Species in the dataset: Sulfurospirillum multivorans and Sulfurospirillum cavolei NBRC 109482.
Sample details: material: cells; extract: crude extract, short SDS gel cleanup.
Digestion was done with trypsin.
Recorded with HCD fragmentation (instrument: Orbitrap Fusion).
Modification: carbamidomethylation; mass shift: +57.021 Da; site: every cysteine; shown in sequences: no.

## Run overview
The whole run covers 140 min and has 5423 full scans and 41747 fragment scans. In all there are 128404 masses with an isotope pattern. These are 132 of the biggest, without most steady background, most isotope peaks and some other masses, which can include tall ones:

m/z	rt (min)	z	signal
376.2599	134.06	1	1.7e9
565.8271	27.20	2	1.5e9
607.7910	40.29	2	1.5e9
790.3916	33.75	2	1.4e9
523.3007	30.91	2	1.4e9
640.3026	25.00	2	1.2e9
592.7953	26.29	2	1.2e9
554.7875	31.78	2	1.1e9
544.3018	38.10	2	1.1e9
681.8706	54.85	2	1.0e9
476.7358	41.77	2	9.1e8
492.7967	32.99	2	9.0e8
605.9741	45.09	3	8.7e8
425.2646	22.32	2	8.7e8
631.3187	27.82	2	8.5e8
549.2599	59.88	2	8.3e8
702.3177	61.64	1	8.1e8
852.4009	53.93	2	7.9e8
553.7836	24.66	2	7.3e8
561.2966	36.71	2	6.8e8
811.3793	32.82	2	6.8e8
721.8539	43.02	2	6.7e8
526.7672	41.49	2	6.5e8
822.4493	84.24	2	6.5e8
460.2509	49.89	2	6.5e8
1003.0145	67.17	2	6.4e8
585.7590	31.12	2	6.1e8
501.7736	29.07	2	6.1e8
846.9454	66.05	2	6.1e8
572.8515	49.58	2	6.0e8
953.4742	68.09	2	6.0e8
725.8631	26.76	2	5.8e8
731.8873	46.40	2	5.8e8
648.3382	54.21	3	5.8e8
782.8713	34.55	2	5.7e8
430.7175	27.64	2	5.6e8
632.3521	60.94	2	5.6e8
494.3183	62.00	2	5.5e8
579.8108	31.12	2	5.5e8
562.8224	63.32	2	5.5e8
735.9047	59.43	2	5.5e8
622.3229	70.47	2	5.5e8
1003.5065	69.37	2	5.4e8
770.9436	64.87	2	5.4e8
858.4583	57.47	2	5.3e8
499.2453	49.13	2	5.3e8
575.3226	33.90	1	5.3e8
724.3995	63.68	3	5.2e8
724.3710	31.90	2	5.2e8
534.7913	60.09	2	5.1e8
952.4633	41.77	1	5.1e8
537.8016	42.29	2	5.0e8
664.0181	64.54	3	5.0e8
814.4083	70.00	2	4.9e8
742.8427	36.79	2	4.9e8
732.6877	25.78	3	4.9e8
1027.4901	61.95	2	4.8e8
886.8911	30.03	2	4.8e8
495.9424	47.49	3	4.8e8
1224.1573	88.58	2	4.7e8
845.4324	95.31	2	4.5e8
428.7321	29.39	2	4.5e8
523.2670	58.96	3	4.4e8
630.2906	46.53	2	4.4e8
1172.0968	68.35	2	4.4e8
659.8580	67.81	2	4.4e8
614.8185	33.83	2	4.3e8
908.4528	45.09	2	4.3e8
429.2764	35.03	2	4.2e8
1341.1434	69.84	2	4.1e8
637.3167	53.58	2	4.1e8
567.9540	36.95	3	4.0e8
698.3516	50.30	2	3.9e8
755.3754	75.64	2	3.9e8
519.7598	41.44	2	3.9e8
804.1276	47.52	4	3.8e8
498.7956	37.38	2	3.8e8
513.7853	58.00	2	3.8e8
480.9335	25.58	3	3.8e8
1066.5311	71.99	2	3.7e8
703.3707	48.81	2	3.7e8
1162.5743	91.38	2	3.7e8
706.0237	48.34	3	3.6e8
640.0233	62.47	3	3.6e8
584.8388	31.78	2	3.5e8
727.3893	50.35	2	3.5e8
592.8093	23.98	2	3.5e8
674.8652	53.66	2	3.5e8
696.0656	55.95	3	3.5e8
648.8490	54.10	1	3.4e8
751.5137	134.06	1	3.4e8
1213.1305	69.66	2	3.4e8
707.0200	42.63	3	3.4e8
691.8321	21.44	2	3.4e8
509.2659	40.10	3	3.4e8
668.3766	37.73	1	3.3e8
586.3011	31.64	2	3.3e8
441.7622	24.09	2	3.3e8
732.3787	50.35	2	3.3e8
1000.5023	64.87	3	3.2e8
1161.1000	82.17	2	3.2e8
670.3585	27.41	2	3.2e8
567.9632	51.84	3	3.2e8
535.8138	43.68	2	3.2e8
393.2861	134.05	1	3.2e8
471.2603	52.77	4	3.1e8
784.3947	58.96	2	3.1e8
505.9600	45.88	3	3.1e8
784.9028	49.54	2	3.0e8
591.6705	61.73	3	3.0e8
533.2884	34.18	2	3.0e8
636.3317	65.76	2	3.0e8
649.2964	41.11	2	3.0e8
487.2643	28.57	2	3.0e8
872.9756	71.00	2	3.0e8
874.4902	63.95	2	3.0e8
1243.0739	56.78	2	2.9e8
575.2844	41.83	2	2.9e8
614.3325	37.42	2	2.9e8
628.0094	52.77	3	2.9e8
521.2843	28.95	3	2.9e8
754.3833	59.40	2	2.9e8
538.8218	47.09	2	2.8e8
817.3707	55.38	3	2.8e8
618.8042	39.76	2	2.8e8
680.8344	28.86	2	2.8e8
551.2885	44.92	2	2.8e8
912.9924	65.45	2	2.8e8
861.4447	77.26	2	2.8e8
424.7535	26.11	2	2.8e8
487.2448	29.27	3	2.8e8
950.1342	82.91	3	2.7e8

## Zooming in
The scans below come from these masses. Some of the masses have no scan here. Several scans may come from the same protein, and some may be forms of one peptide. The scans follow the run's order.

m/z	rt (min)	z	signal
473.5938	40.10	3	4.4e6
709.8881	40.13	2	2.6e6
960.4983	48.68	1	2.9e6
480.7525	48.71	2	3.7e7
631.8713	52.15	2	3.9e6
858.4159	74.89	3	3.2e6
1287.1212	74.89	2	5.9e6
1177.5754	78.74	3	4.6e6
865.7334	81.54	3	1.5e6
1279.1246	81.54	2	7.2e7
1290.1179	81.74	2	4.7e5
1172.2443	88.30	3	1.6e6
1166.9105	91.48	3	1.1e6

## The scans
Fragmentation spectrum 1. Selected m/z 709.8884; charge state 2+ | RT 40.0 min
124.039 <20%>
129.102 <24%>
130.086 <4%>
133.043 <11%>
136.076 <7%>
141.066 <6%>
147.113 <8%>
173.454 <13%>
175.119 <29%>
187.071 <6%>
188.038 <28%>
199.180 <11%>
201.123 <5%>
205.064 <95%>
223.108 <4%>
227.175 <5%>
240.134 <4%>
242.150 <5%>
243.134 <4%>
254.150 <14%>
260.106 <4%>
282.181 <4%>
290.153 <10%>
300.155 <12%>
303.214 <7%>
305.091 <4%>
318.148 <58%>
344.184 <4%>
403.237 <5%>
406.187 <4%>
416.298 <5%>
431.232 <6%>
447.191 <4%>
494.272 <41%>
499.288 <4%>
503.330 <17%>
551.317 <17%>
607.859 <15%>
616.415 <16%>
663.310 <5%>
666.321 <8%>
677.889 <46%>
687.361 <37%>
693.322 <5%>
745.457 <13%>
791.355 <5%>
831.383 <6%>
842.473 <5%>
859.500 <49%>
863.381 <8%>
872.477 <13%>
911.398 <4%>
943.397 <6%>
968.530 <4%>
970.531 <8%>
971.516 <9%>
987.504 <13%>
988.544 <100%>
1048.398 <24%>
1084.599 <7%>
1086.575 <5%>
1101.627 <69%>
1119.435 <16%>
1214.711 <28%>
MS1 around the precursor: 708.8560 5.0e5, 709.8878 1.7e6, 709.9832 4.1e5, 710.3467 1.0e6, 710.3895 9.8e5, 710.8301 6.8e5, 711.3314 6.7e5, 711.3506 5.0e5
Hits:
1. GM(+15.99)IIENELSLKR	99%
From: Fumarate reductase flavoprotein subunit (frdA, A0AA86AJI6)
Peaks accounted for: [(988.54, "y8"), (205.06, "b2"), (1101.63, "y9"), (318.15, "b3"), (859.50, "y7"), (677.89, "parent-CH4SO++"), (175.12, "y1"), (1214.71, "y10"), (551.32, "y9++"), (503.33, "y4"), (616.42, "y5"), (607.86, "y10++"), (254.15, "b3-CH4SO"), (745.46, "y6"), (199.18, "internal-II-CO"), (290.15, "a3"), (971.52, "y8-NH3"), (970.53, "y8-H2O"), (1084.60, "y9-NH3"), (303.21, "y2"), (431.23, "b4"), (141.07, "b2-CH4SO"), (403.24, "a4"), (201.12, "internal-LS"), (842.47, "y7-NH3"), (227.18, "internal-II"), (416.30, "y3"), (243.13, "internal-IE")]

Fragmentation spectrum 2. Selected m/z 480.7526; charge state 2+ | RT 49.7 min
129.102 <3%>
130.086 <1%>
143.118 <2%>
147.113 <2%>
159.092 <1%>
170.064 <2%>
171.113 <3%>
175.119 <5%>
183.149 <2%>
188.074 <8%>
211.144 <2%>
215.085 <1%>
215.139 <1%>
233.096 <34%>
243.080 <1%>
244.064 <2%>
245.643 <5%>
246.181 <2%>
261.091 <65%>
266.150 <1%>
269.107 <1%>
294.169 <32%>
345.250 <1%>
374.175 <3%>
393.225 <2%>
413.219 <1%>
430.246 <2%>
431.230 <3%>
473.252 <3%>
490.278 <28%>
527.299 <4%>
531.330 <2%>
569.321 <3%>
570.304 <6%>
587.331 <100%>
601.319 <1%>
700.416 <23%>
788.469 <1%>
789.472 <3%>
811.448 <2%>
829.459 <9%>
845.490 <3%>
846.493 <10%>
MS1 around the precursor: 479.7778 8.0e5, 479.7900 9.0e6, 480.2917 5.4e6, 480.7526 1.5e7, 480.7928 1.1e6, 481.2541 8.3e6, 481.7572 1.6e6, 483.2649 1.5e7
Hits:
1. MEIPPAFR	99%
From: Fumarate reductase flavoprotein subunit (frdA, A0AA86AJI6)
Peaks accounted for: [(587.33, "y5"), (261.09, "b2"), (233.10, "a2"), (294.17, "y5++"), (490.28, "y4"), (700.42, "y6"), (829.46, "y7"), (570.30, "y5-NH3"), (175.12, "y1"), (245.64, "y4++"), (374.18, "b3"), (473.25, "y4-NH3"), (183.15, "internal-IP-CO"), (393.23, "y3"), (811.45, "y7-H2O"), (211.14, "internal-IP"), (413.22, "internal-PPAF"), (266.15, "internal-PPA"), (243.08, "b2-H2O")]

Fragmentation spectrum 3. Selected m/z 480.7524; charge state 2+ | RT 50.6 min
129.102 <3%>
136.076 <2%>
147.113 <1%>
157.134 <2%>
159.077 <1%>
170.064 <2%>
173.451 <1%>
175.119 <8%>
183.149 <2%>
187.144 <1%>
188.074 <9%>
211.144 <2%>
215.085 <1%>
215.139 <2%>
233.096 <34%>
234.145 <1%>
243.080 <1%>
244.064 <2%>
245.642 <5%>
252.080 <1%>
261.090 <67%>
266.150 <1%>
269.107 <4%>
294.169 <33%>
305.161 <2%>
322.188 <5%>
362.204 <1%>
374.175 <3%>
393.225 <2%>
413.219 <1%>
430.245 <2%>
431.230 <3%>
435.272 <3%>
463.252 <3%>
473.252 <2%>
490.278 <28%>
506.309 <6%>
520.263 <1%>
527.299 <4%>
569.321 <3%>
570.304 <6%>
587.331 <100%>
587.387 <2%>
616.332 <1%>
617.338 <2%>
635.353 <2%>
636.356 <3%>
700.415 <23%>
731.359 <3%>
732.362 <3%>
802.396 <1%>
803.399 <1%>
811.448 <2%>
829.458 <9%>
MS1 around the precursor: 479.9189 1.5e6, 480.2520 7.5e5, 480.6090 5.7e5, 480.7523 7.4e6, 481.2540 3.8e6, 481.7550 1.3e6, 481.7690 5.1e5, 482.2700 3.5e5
Same precursor as scan 2. The peaks in common include scan 2's y1, y3, y4, y4++, y5, y5++, y6 and y7.
Hits:
1. MEIPPAFR	99%
From: Fumarate reductase flavoprotein subunit (frdA, A0AA86AJI6)
Peaks accounted for: [(587.33, "y5"), (261.09, "b2"), (233.10, "a2"), (294.17, "y5++"), (490.28, "y4"), (700.42, "y6"), (829.46, "y7"), (175.12, "y1"), (570.30, "y5-NH3"), (322.19, "y2"), (245.64, "y4++"), (374.18, "b3"), (305.16, "y2-NH3"), (473.25, "y4-NH3"), (393.23, "y3"), (183.15, "internal-IP-CO"), (211.14, "internal-IP"), (811.45, "y7-H2O"), (413.22, "internal-PPAF"), (266.15, "internal-PPA"), (243.08, "b2-H2O")]

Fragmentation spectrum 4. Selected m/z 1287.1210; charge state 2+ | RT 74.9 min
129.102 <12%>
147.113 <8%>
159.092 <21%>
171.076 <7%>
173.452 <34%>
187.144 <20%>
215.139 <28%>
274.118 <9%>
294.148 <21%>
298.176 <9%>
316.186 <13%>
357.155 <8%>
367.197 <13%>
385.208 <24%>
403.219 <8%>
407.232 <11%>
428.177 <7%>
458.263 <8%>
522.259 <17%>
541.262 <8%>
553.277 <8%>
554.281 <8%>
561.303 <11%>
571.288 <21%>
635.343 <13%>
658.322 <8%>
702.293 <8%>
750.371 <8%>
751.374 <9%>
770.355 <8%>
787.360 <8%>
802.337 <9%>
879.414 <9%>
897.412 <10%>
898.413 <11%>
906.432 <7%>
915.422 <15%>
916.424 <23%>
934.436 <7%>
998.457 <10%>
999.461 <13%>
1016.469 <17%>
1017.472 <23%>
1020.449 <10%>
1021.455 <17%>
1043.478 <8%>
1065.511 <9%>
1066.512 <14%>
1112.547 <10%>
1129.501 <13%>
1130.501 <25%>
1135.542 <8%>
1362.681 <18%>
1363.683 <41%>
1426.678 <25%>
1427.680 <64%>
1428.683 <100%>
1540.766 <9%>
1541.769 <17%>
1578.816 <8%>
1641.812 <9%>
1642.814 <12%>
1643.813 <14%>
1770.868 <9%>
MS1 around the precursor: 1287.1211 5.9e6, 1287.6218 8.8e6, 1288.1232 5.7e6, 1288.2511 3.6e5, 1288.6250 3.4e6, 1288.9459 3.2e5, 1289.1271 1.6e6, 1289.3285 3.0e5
Hits:
1. TLTSWSEGATLPTVSYEDLDIM(+15.99)K	99%
From: Fumarate reductase flavoprotein subunit (frdA, A0AA86AJI6)
Peaks accounted for: [(215.14, "b2"), (1426.68, "y12"), (385.21, "b4-H2O"), (159.09, "imm W"), (294.15, "y2"), (571.29, "b5-H2O"), (187.14, "a2"), (1362.68, "y12-CH4SO"), (1016.47, "b10-H2O"), (522.26, "y4"), (915.42, "b9-H2O"), (316.19, "b3"), (635.34, "y5"), (1129.50, "y9"), (129.10, "y1-H2O"), (407.23, "y3"), (298.18, "b3-H2O"), (879.41, "y7"), (1065.51, "y9-CH4SO"), (750.37, "y6"), (658.32, "b6-H2O"), (403.22, "b4"), (787.36, "b7-H2O"), (147.11, "y1"), (458.26, "y4-CH4SO")]

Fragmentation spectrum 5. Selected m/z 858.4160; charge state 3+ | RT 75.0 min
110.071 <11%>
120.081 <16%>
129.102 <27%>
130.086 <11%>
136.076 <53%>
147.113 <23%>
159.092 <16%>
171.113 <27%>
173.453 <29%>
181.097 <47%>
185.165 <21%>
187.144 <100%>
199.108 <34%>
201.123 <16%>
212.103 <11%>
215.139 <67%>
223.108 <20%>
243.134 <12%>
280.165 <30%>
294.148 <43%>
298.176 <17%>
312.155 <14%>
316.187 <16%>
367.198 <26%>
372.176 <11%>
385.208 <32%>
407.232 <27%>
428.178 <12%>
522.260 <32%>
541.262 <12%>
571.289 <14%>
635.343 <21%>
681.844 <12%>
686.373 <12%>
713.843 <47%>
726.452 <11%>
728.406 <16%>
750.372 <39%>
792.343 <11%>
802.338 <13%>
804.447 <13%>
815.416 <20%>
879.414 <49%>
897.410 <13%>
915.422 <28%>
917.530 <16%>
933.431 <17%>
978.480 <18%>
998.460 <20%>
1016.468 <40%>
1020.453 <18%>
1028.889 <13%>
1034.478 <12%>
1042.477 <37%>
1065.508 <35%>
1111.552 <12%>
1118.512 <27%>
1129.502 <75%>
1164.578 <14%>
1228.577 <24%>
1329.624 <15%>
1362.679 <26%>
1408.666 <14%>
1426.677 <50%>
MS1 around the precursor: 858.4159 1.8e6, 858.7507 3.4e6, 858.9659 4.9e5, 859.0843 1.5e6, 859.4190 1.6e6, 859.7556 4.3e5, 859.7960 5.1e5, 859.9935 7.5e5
The same neutral mass as scan 4, at another charge and at about the same time. Recurring here: scan 4's y2, y3, y4, y5, y6, y7, y9 and y12.
Hits:
1. TLTSWSEGATLPTVSYEDLDIM(+15.99)K	99%
From: Fumarate reductase flavoprotein subunit (frdA, A0AA86AJI6)
Peaks accounted for: [(187.14, "a2"), (1129.50, "y9"), (215.14, "b2"), (136.08, "imm Y"), (1426.68, "y12"), (879.41, "y7"), (713.84, "y12++"), (181.10, "internal-PT-H2O"), (294.15, "y2"), (1016.47, "b10-H2O"), (750.37, "y6"), (1042.48, "y8"), (1065.51, "y9-CH4SO"), (199.11, "internal-PT"), (522.26, "y4"), (385.21, "b4-H2O"), (915.42, "b9-H2O"), (407.23, "y3"), (129.10, "y1-H2O"), (171.11, "internal-PT-CO"), (1362.68, "y12-CH4SO"), (1228.58, "y10"), (147.11, "y1"), (635.34, "y5"), (815.42, "y7-CH4SO"), (978.48, "y8-CH4SO"), (298.18, "b3-H2O"), (933.43, "b9"), (159.09, "imm W"), (201.12, "internal-TV"), (316.19, "b3"), (1329.62, "y11"), (571.29, "b5-H2O"), (1408.67, "y12-H2O"), (1164.58, "y10-CH4SO"), (1034.48, "b10"), (681.84, "y12-CH4SO++"), (686.37, "y6-CH4SO"), (130.09, "y1-NH3")]

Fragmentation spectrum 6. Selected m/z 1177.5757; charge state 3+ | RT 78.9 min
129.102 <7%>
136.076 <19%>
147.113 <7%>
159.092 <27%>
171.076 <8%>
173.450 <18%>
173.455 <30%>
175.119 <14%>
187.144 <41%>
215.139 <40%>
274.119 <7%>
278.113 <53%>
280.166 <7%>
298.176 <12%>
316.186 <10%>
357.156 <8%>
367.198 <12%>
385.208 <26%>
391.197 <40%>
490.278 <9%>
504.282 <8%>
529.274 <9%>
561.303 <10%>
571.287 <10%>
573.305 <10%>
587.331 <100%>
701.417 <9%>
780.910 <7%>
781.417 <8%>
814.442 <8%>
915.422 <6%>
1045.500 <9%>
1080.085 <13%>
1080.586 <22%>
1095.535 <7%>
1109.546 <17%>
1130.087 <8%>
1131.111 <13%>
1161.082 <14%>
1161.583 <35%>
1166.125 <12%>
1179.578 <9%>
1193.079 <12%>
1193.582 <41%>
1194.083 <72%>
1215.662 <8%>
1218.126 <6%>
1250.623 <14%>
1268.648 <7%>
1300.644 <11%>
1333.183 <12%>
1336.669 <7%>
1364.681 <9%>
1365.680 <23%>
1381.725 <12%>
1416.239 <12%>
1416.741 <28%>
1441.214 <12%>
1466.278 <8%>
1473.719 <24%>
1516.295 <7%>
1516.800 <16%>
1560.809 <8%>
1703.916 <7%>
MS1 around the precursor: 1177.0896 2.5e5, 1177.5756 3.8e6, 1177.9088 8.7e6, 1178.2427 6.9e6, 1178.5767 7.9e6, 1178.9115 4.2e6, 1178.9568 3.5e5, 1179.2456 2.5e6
Against scan 2, the neutral mass is about 2570.21 Da heavier. Shared peaks include that scan's y1, y4 and y5.
Hits:
1. TLTSWSEGATLPTVSYEDLDIM(+15.99)KM(+15.99)EIPPAFR	60%
2. none of these	40%
From: Fumarate reductase flavoprotein subunit (frdA, A0AA86AJI6), if the peptide is right
Peaks accounted for: [(587.33, "y5"), (187.14, "a2"), (215.14, "b2"), (159.09, "imm W"), (385.21, "b4-H2O"), (136.08, "imm Y"), (175.12, "y1"), (298.18, "b3-H2O"), (316.19, "b3"), (571.29, "b5-H2O"), (490.28, "y4"), (915.42, "b9-H2O")]

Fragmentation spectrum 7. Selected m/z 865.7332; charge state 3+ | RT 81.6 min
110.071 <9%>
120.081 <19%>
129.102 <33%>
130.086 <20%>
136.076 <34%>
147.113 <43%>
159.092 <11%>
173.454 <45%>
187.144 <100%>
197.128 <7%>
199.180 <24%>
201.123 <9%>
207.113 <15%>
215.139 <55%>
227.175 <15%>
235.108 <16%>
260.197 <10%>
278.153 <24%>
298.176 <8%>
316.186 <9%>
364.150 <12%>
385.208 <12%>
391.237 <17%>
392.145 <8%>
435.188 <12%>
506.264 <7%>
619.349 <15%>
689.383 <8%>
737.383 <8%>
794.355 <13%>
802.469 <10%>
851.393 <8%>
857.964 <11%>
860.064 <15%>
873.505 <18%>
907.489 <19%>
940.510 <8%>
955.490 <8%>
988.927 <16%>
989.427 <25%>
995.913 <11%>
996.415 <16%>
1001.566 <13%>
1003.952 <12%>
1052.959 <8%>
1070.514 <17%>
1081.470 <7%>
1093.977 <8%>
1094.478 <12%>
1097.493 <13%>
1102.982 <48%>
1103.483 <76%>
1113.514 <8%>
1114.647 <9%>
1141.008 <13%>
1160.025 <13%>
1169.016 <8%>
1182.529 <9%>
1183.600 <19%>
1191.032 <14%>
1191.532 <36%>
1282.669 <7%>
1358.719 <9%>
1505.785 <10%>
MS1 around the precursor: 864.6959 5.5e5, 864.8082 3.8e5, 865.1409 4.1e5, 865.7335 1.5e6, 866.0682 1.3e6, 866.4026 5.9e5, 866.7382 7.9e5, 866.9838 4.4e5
Hits:
1. TLTSWSEGATLPTVSYEDLDIMK plus a calcium ion in place of two protons (+37.947 Da), site not determined	40%
2. none of these	60%
From: Fumarate reductase flavoprotein subunit (frdA, A0AA86AJI6), if the peptide is right
Peaks accounted for: [(187.14, "a2"), (215.14, "b2"), (147.11, "y1"), (1191.53, "y21++ isotope"), (136.08, "imm Y"), (129.10, "y1-H2O"), (278.15, "y2"), (130.09, "y1-NH3"), (391.24, "y3"), (860.06, "parent-NH3+++"), (619.35, "y5"), (1191.03, "y21++"), (794.36, "y21+++"), (385.21, "b4-H2O"), (1003.95, "y18++"), (159.09, "imm W"), (316.19, "b3"), (1113.51, "y9"), (298.18, "b3-H2O"), (197.13, "b2-H2O"), (506.26, "y4")]

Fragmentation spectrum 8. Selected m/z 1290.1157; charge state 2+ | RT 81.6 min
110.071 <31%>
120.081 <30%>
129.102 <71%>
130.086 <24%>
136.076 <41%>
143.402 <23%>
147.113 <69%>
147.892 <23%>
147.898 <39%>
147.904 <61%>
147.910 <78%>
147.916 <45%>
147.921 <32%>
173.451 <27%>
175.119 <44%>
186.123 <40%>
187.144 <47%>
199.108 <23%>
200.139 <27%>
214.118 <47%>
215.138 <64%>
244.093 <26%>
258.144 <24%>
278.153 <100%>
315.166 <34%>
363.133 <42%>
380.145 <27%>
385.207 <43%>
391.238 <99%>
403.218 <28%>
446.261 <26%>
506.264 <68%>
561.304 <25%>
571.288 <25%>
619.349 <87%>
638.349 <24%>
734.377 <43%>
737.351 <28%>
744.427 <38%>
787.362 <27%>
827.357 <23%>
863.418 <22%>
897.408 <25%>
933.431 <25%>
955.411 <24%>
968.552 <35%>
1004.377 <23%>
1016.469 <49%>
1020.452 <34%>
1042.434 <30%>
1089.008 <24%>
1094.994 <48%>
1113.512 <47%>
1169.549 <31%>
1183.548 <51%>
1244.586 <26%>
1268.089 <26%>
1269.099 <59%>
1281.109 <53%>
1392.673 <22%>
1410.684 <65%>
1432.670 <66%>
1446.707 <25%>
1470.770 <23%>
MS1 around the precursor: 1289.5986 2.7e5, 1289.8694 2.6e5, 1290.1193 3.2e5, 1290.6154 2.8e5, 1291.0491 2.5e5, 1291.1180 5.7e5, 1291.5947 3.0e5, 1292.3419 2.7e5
Relative to scan 4, the neutral mass is about 5.99 Da heavier. Recurring here: scan 4's b2, b4 and y1.
Hits:
1. TLTSWSEGATLPTVSYEDLDIMK, carrying a sodium ion in place of a proton (+21.982 Da) at an undetermined site	90%
From: Fumarate reductase flavoprotein subunit (frdA, A0AA86AJI6)
Peaks accounted for: [(278.15, "y2"), (391.24, "y3"), (619.35, "y5"), (129.10, "y1-H2O"), (147.11, "y1"), (506.26, "y4"), (1410.68, "y12"), (215.14, "b2"), (1281.11, "parent-H2O++"), (187.14, "a2"), (1113.51, "y9"), (385.21, "b4-H2O"), (734.38, "y6"), (136.08, "imm Y"), (1169.55, "b11"), (403.22, "b4"), (380.15, "internal-SYE"), (571.29, "b5-H2O"), (130.09, "y1-NH3"), (955.41, "b9"), (1089.01, "y19++"), (827.36, "b7"), (199.11, "internal-PT"), (1392.67, "y12-H2O"), (863.42, "y7")]

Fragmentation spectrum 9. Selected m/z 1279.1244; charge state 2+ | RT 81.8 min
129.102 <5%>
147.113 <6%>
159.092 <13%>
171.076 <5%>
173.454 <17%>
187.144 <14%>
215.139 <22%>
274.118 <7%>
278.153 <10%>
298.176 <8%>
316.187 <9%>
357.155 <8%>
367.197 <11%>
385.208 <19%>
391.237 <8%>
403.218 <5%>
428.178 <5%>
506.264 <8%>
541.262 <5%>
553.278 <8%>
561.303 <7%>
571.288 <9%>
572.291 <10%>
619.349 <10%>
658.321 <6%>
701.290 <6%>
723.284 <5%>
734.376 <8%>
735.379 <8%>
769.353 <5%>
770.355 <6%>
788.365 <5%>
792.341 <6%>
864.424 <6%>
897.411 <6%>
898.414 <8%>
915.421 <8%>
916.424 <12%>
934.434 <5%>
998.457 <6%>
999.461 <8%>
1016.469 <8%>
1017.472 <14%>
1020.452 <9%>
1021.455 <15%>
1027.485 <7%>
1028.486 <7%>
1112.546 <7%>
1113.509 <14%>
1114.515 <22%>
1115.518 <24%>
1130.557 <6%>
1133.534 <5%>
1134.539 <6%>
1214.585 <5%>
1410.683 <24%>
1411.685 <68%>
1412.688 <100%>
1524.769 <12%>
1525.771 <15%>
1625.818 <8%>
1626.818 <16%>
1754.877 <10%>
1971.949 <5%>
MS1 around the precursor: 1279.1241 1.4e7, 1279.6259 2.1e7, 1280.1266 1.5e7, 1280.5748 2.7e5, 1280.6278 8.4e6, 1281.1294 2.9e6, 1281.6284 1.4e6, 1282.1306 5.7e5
Compared with scan 5, this peptide measures about 15.99 Da lighter. Shared peaks include scan 5's b2, b3 and y1. Shifted by that mass: that scan's y2 to 278.15, y3 to 391.24, y4 to 506.26, y5 to 619.35, y6 to 734.38.
Hits:
1. TLTSWSEGATLPTVSYEDLDIMK	99%
From: Fumarate reductase flavoprotein subunit (frdA, A0AA86AJI6)
Peaks accounted for: [(1410.68, "y12"), (215.14, "b2"), (385.21, "b4-H2O"), (187.14, "a2"), (1113.51, "y9"), (159.09, "imm W"), (278.15, "y2"), (619.35, "y5"), (571.29, "b5-H2O"), (316.19, "b3"), (298.18, "b3-H2O"), (1016.47, "b10-H2O"), (506.26, "y4"), (915.42, "b9-H2O"), (734.38, "y6"), (391.24, "y3"), (658.32, "b6-H2O"), (147.11, "y1"), (403.22, "b4"), (129.10, "y1-H2O")]

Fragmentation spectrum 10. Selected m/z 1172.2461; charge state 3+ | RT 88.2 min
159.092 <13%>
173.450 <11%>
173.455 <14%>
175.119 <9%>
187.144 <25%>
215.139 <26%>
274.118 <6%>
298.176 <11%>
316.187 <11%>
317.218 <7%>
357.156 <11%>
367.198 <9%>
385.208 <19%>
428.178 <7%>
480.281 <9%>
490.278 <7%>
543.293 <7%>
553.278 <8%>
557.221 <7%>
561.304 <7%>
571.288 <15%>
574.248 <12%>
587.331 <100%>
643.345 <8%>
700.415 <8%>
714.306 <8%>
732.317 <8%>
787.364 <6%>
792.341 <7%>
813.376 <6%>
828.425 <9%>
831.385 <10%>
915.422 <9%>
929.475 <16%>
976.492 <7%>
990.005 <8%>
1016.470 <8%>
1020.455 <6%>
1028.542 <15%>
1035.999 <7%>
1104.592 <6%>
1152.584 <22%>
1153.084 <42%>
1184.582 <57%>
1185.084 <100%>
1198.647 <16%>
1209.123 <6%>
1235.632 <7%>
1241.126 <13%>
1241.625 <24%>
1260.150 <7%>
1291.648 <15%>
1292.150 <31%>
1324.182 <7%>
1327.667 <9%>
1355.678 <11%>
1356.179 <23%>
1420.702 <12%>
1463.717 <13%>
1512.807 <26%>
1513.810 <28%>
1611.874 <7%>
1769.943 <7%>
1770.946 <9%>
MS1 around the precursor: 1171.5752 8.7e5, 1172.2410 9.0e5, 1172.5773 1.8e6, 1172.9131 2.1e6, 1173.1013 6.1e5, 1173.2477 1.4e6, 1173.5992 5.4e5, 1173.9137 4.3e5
Compared with scan 4, this peptide measures about 941.49 Da heavier. Recurring here: scan 4's b2 and b3. Shifted by that mass: that scan's y2 to 1235.63 (y10 here).
Hits:
1. TLTSWSEGATLPTVSYEDLDIMKM(+15.99)EIPPAFR	99%
From: Fumarate reductase flavoprotein subunit (frdA, A0AA86AJI6)
Peaks accounted for: [(587.33, "y5"), (1185.08, "y20++ isotope"), (1184.58, "y20++"), (1153.08, "y20-CH4SO++ isotope"), (1292.15, "y22++ isotope"), (215.14, "b2"), (187.14, "a2"), (1241.63, "y21++ isotope"), (1356.18, "y24++ isotope"), (1152.58, "y20-CH4SO++"), (385.21, "b4-H2O"), (571.29, "b5-H2O"), (1291.65, "y22++"), (1241.13, "y21++"), (159.09, "imm W"), (1355.68, "y24++"), (298.18, "b3-H2O"), (316.19, "b3"), (915.42, "b9-H2O"), (175.12, "y1"), (1016.47, "b10-H2O"), (700.42, "y6"), (976.49, "y8"), (1036.00, "y17++"), (1235.63, "y10"), (490.28, "y4"), (1104.59, "y9"), (1209.12, "y21-CH4SO++"), (787.36, "b7-H2O"), (274.12, "internal-SW")]

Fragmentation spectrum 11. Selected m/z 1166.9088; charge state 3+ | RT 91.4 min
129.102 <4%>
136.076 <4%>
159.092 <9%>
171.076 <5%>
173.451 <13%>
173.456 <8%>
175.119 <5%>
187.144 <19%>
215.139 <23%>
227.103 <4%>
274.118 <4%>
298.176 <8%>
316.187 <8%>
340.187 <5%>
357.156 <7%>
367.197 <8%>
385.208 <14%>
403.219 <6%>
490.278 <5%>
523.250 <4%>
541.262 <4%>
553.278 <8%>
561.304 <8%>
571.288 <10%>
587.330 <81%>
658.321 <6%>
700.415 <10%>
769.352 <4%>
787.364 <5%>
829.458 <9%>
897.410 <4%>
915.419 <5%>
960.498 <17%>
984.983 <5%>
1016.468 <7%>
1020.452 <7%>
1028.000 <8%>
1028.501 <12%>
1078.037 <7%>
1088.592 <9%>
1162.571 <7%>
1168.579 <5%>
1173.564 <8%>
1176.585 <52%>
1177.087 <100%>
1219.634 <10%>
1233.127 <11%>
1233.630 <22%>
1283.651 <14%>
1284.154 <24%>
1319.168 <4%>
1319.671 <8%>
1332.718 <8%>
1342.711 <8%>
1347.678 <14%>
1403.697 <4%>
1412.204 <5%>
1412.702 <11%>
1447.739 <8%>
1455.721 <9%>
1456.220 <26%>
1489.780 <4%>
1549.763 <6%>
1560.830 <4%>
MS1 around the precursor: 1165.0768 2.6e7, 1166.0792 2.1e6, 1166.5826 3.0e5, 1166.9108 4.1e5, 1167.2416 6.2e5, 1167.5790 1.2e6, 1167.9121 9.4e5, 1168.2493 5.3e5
Against scan 10, this peptide measures about 16.01 Da lighter. Recurring here: that scan's b2, b3, y1, y4, y5 and y6. Shifted by that mass, divided by the ion's charge: scan 10's y8 to 960.50, y9 to 1088.59, y10 to 1219.63, y17++ to 1028.00, y20++ to 1176.59.
Hits:
1. TLTSWSEGATLPTVSYEDLDIMKMEIPPAFR	99%
From: Fumarate reductase flavoprotein subunit (frdA, A0AA86AJI6)
Peaks accounted for: [(1177.09, "y20++ isotope"), (587.33, "y5"), (1176.59, "y20++"), (1456.22, "y26++ isotope"), (1284.15, "y22++ isotope"), (215.14, "b2"), (1233.63, "y21++ isotope"), (187.14, "a2"), (960.50, "y8"), (385.21, "b4-H2O"), (1347.68, "y24++"), (1283.65, "y22++"), (1028.50, "y17++ isotope"), (1233.13, "y21++"), (1412.70, "y25++ isotope"), (571.29, "b5-H2O"), (1219.63, "y10"), (700.42, "y6"), (829.46, "y7"), (1088.59, "y9"), (1455.72, "y26++"), (159.09, "imm W"), (1319.67, "y23++ isotope"), (316.19, "b3"), (1332.72, "y11"), (1028.00, "y17++"), (298.18, "b3-H2O"), (1447.74, "y12"), (1016.47, "b10-H2O"), (403.22, "b4"), (658.32, "b6-H2O"), (915.42, "b9-H2O"), (1412.20, "y25++"), (787.36, "b7-H2O"), (340.19, "internal-EIP"), (175.12, "y1"), (490.28, "y4"), (1319.17, "y23++"), (136.08, "imm Y"), (1560.83, "y13"), (274.12, "internal-SW"), (1403.70, "y25-NH3++")]

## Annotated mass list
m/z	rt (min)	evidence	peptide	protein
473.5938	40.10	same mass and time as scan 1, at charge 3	GM(+15.99)IIENELSLKR	frdA
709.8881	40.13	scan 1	GM(+15.99)IIENELSLKR	frdA
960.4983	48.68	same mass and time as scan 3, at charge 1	MEIPPAFR	frdA
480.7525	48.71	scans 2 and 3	MEIPPAFR	frdA
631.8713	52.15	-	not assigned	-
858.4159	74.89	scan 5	TLTSWSEGATLPTVSYEDLDIM(+15.99)K	frdA
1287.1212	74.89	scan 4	TLTSWSEGATLPTVSYEDLDIM(+15.99)K	frdA
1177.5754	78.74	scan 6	TLTSWSEGATLPTVSYEDLDIM(+15.99)KM(+15.99)EIPPAFR (uncertain)	frdA, if the peptide is right
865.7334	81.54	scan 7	TLTSWSEGATLPTVSYEDLDIMK, carrying a calcium ion in place of two protons (+37.947 Da) at an undetermined site (only a guess)	frdA, if the peptide is right
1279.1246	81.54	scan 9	TLTSWSEGATLPTVSYEDLDIMK	frdA
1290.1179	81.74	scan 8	TLTSWSEGATLPTVSYEDLDIMK plus a sodium ion in place of a proton (+21.982 Da), site not determined	frdA
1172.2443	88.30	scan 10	TLTSWSEGATLPTVSYEDLDIMKM(+15.99)EIPPAFR	frdA
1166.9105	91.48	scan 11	TLTSWSEGATLPTVSYEDLDIMKMEIPPAFR	frdA

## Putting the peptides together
- Scans 1, 2, 3, 4, 5, 8, 9, 10 and 11: 4 peptides of Fumarate reductase flavoprotein subunit (frdA, A0AA86AJI6). These scans cover residues 569-599 and 605-616 of its 661 residues. Scans 6 and 7 may belong here too.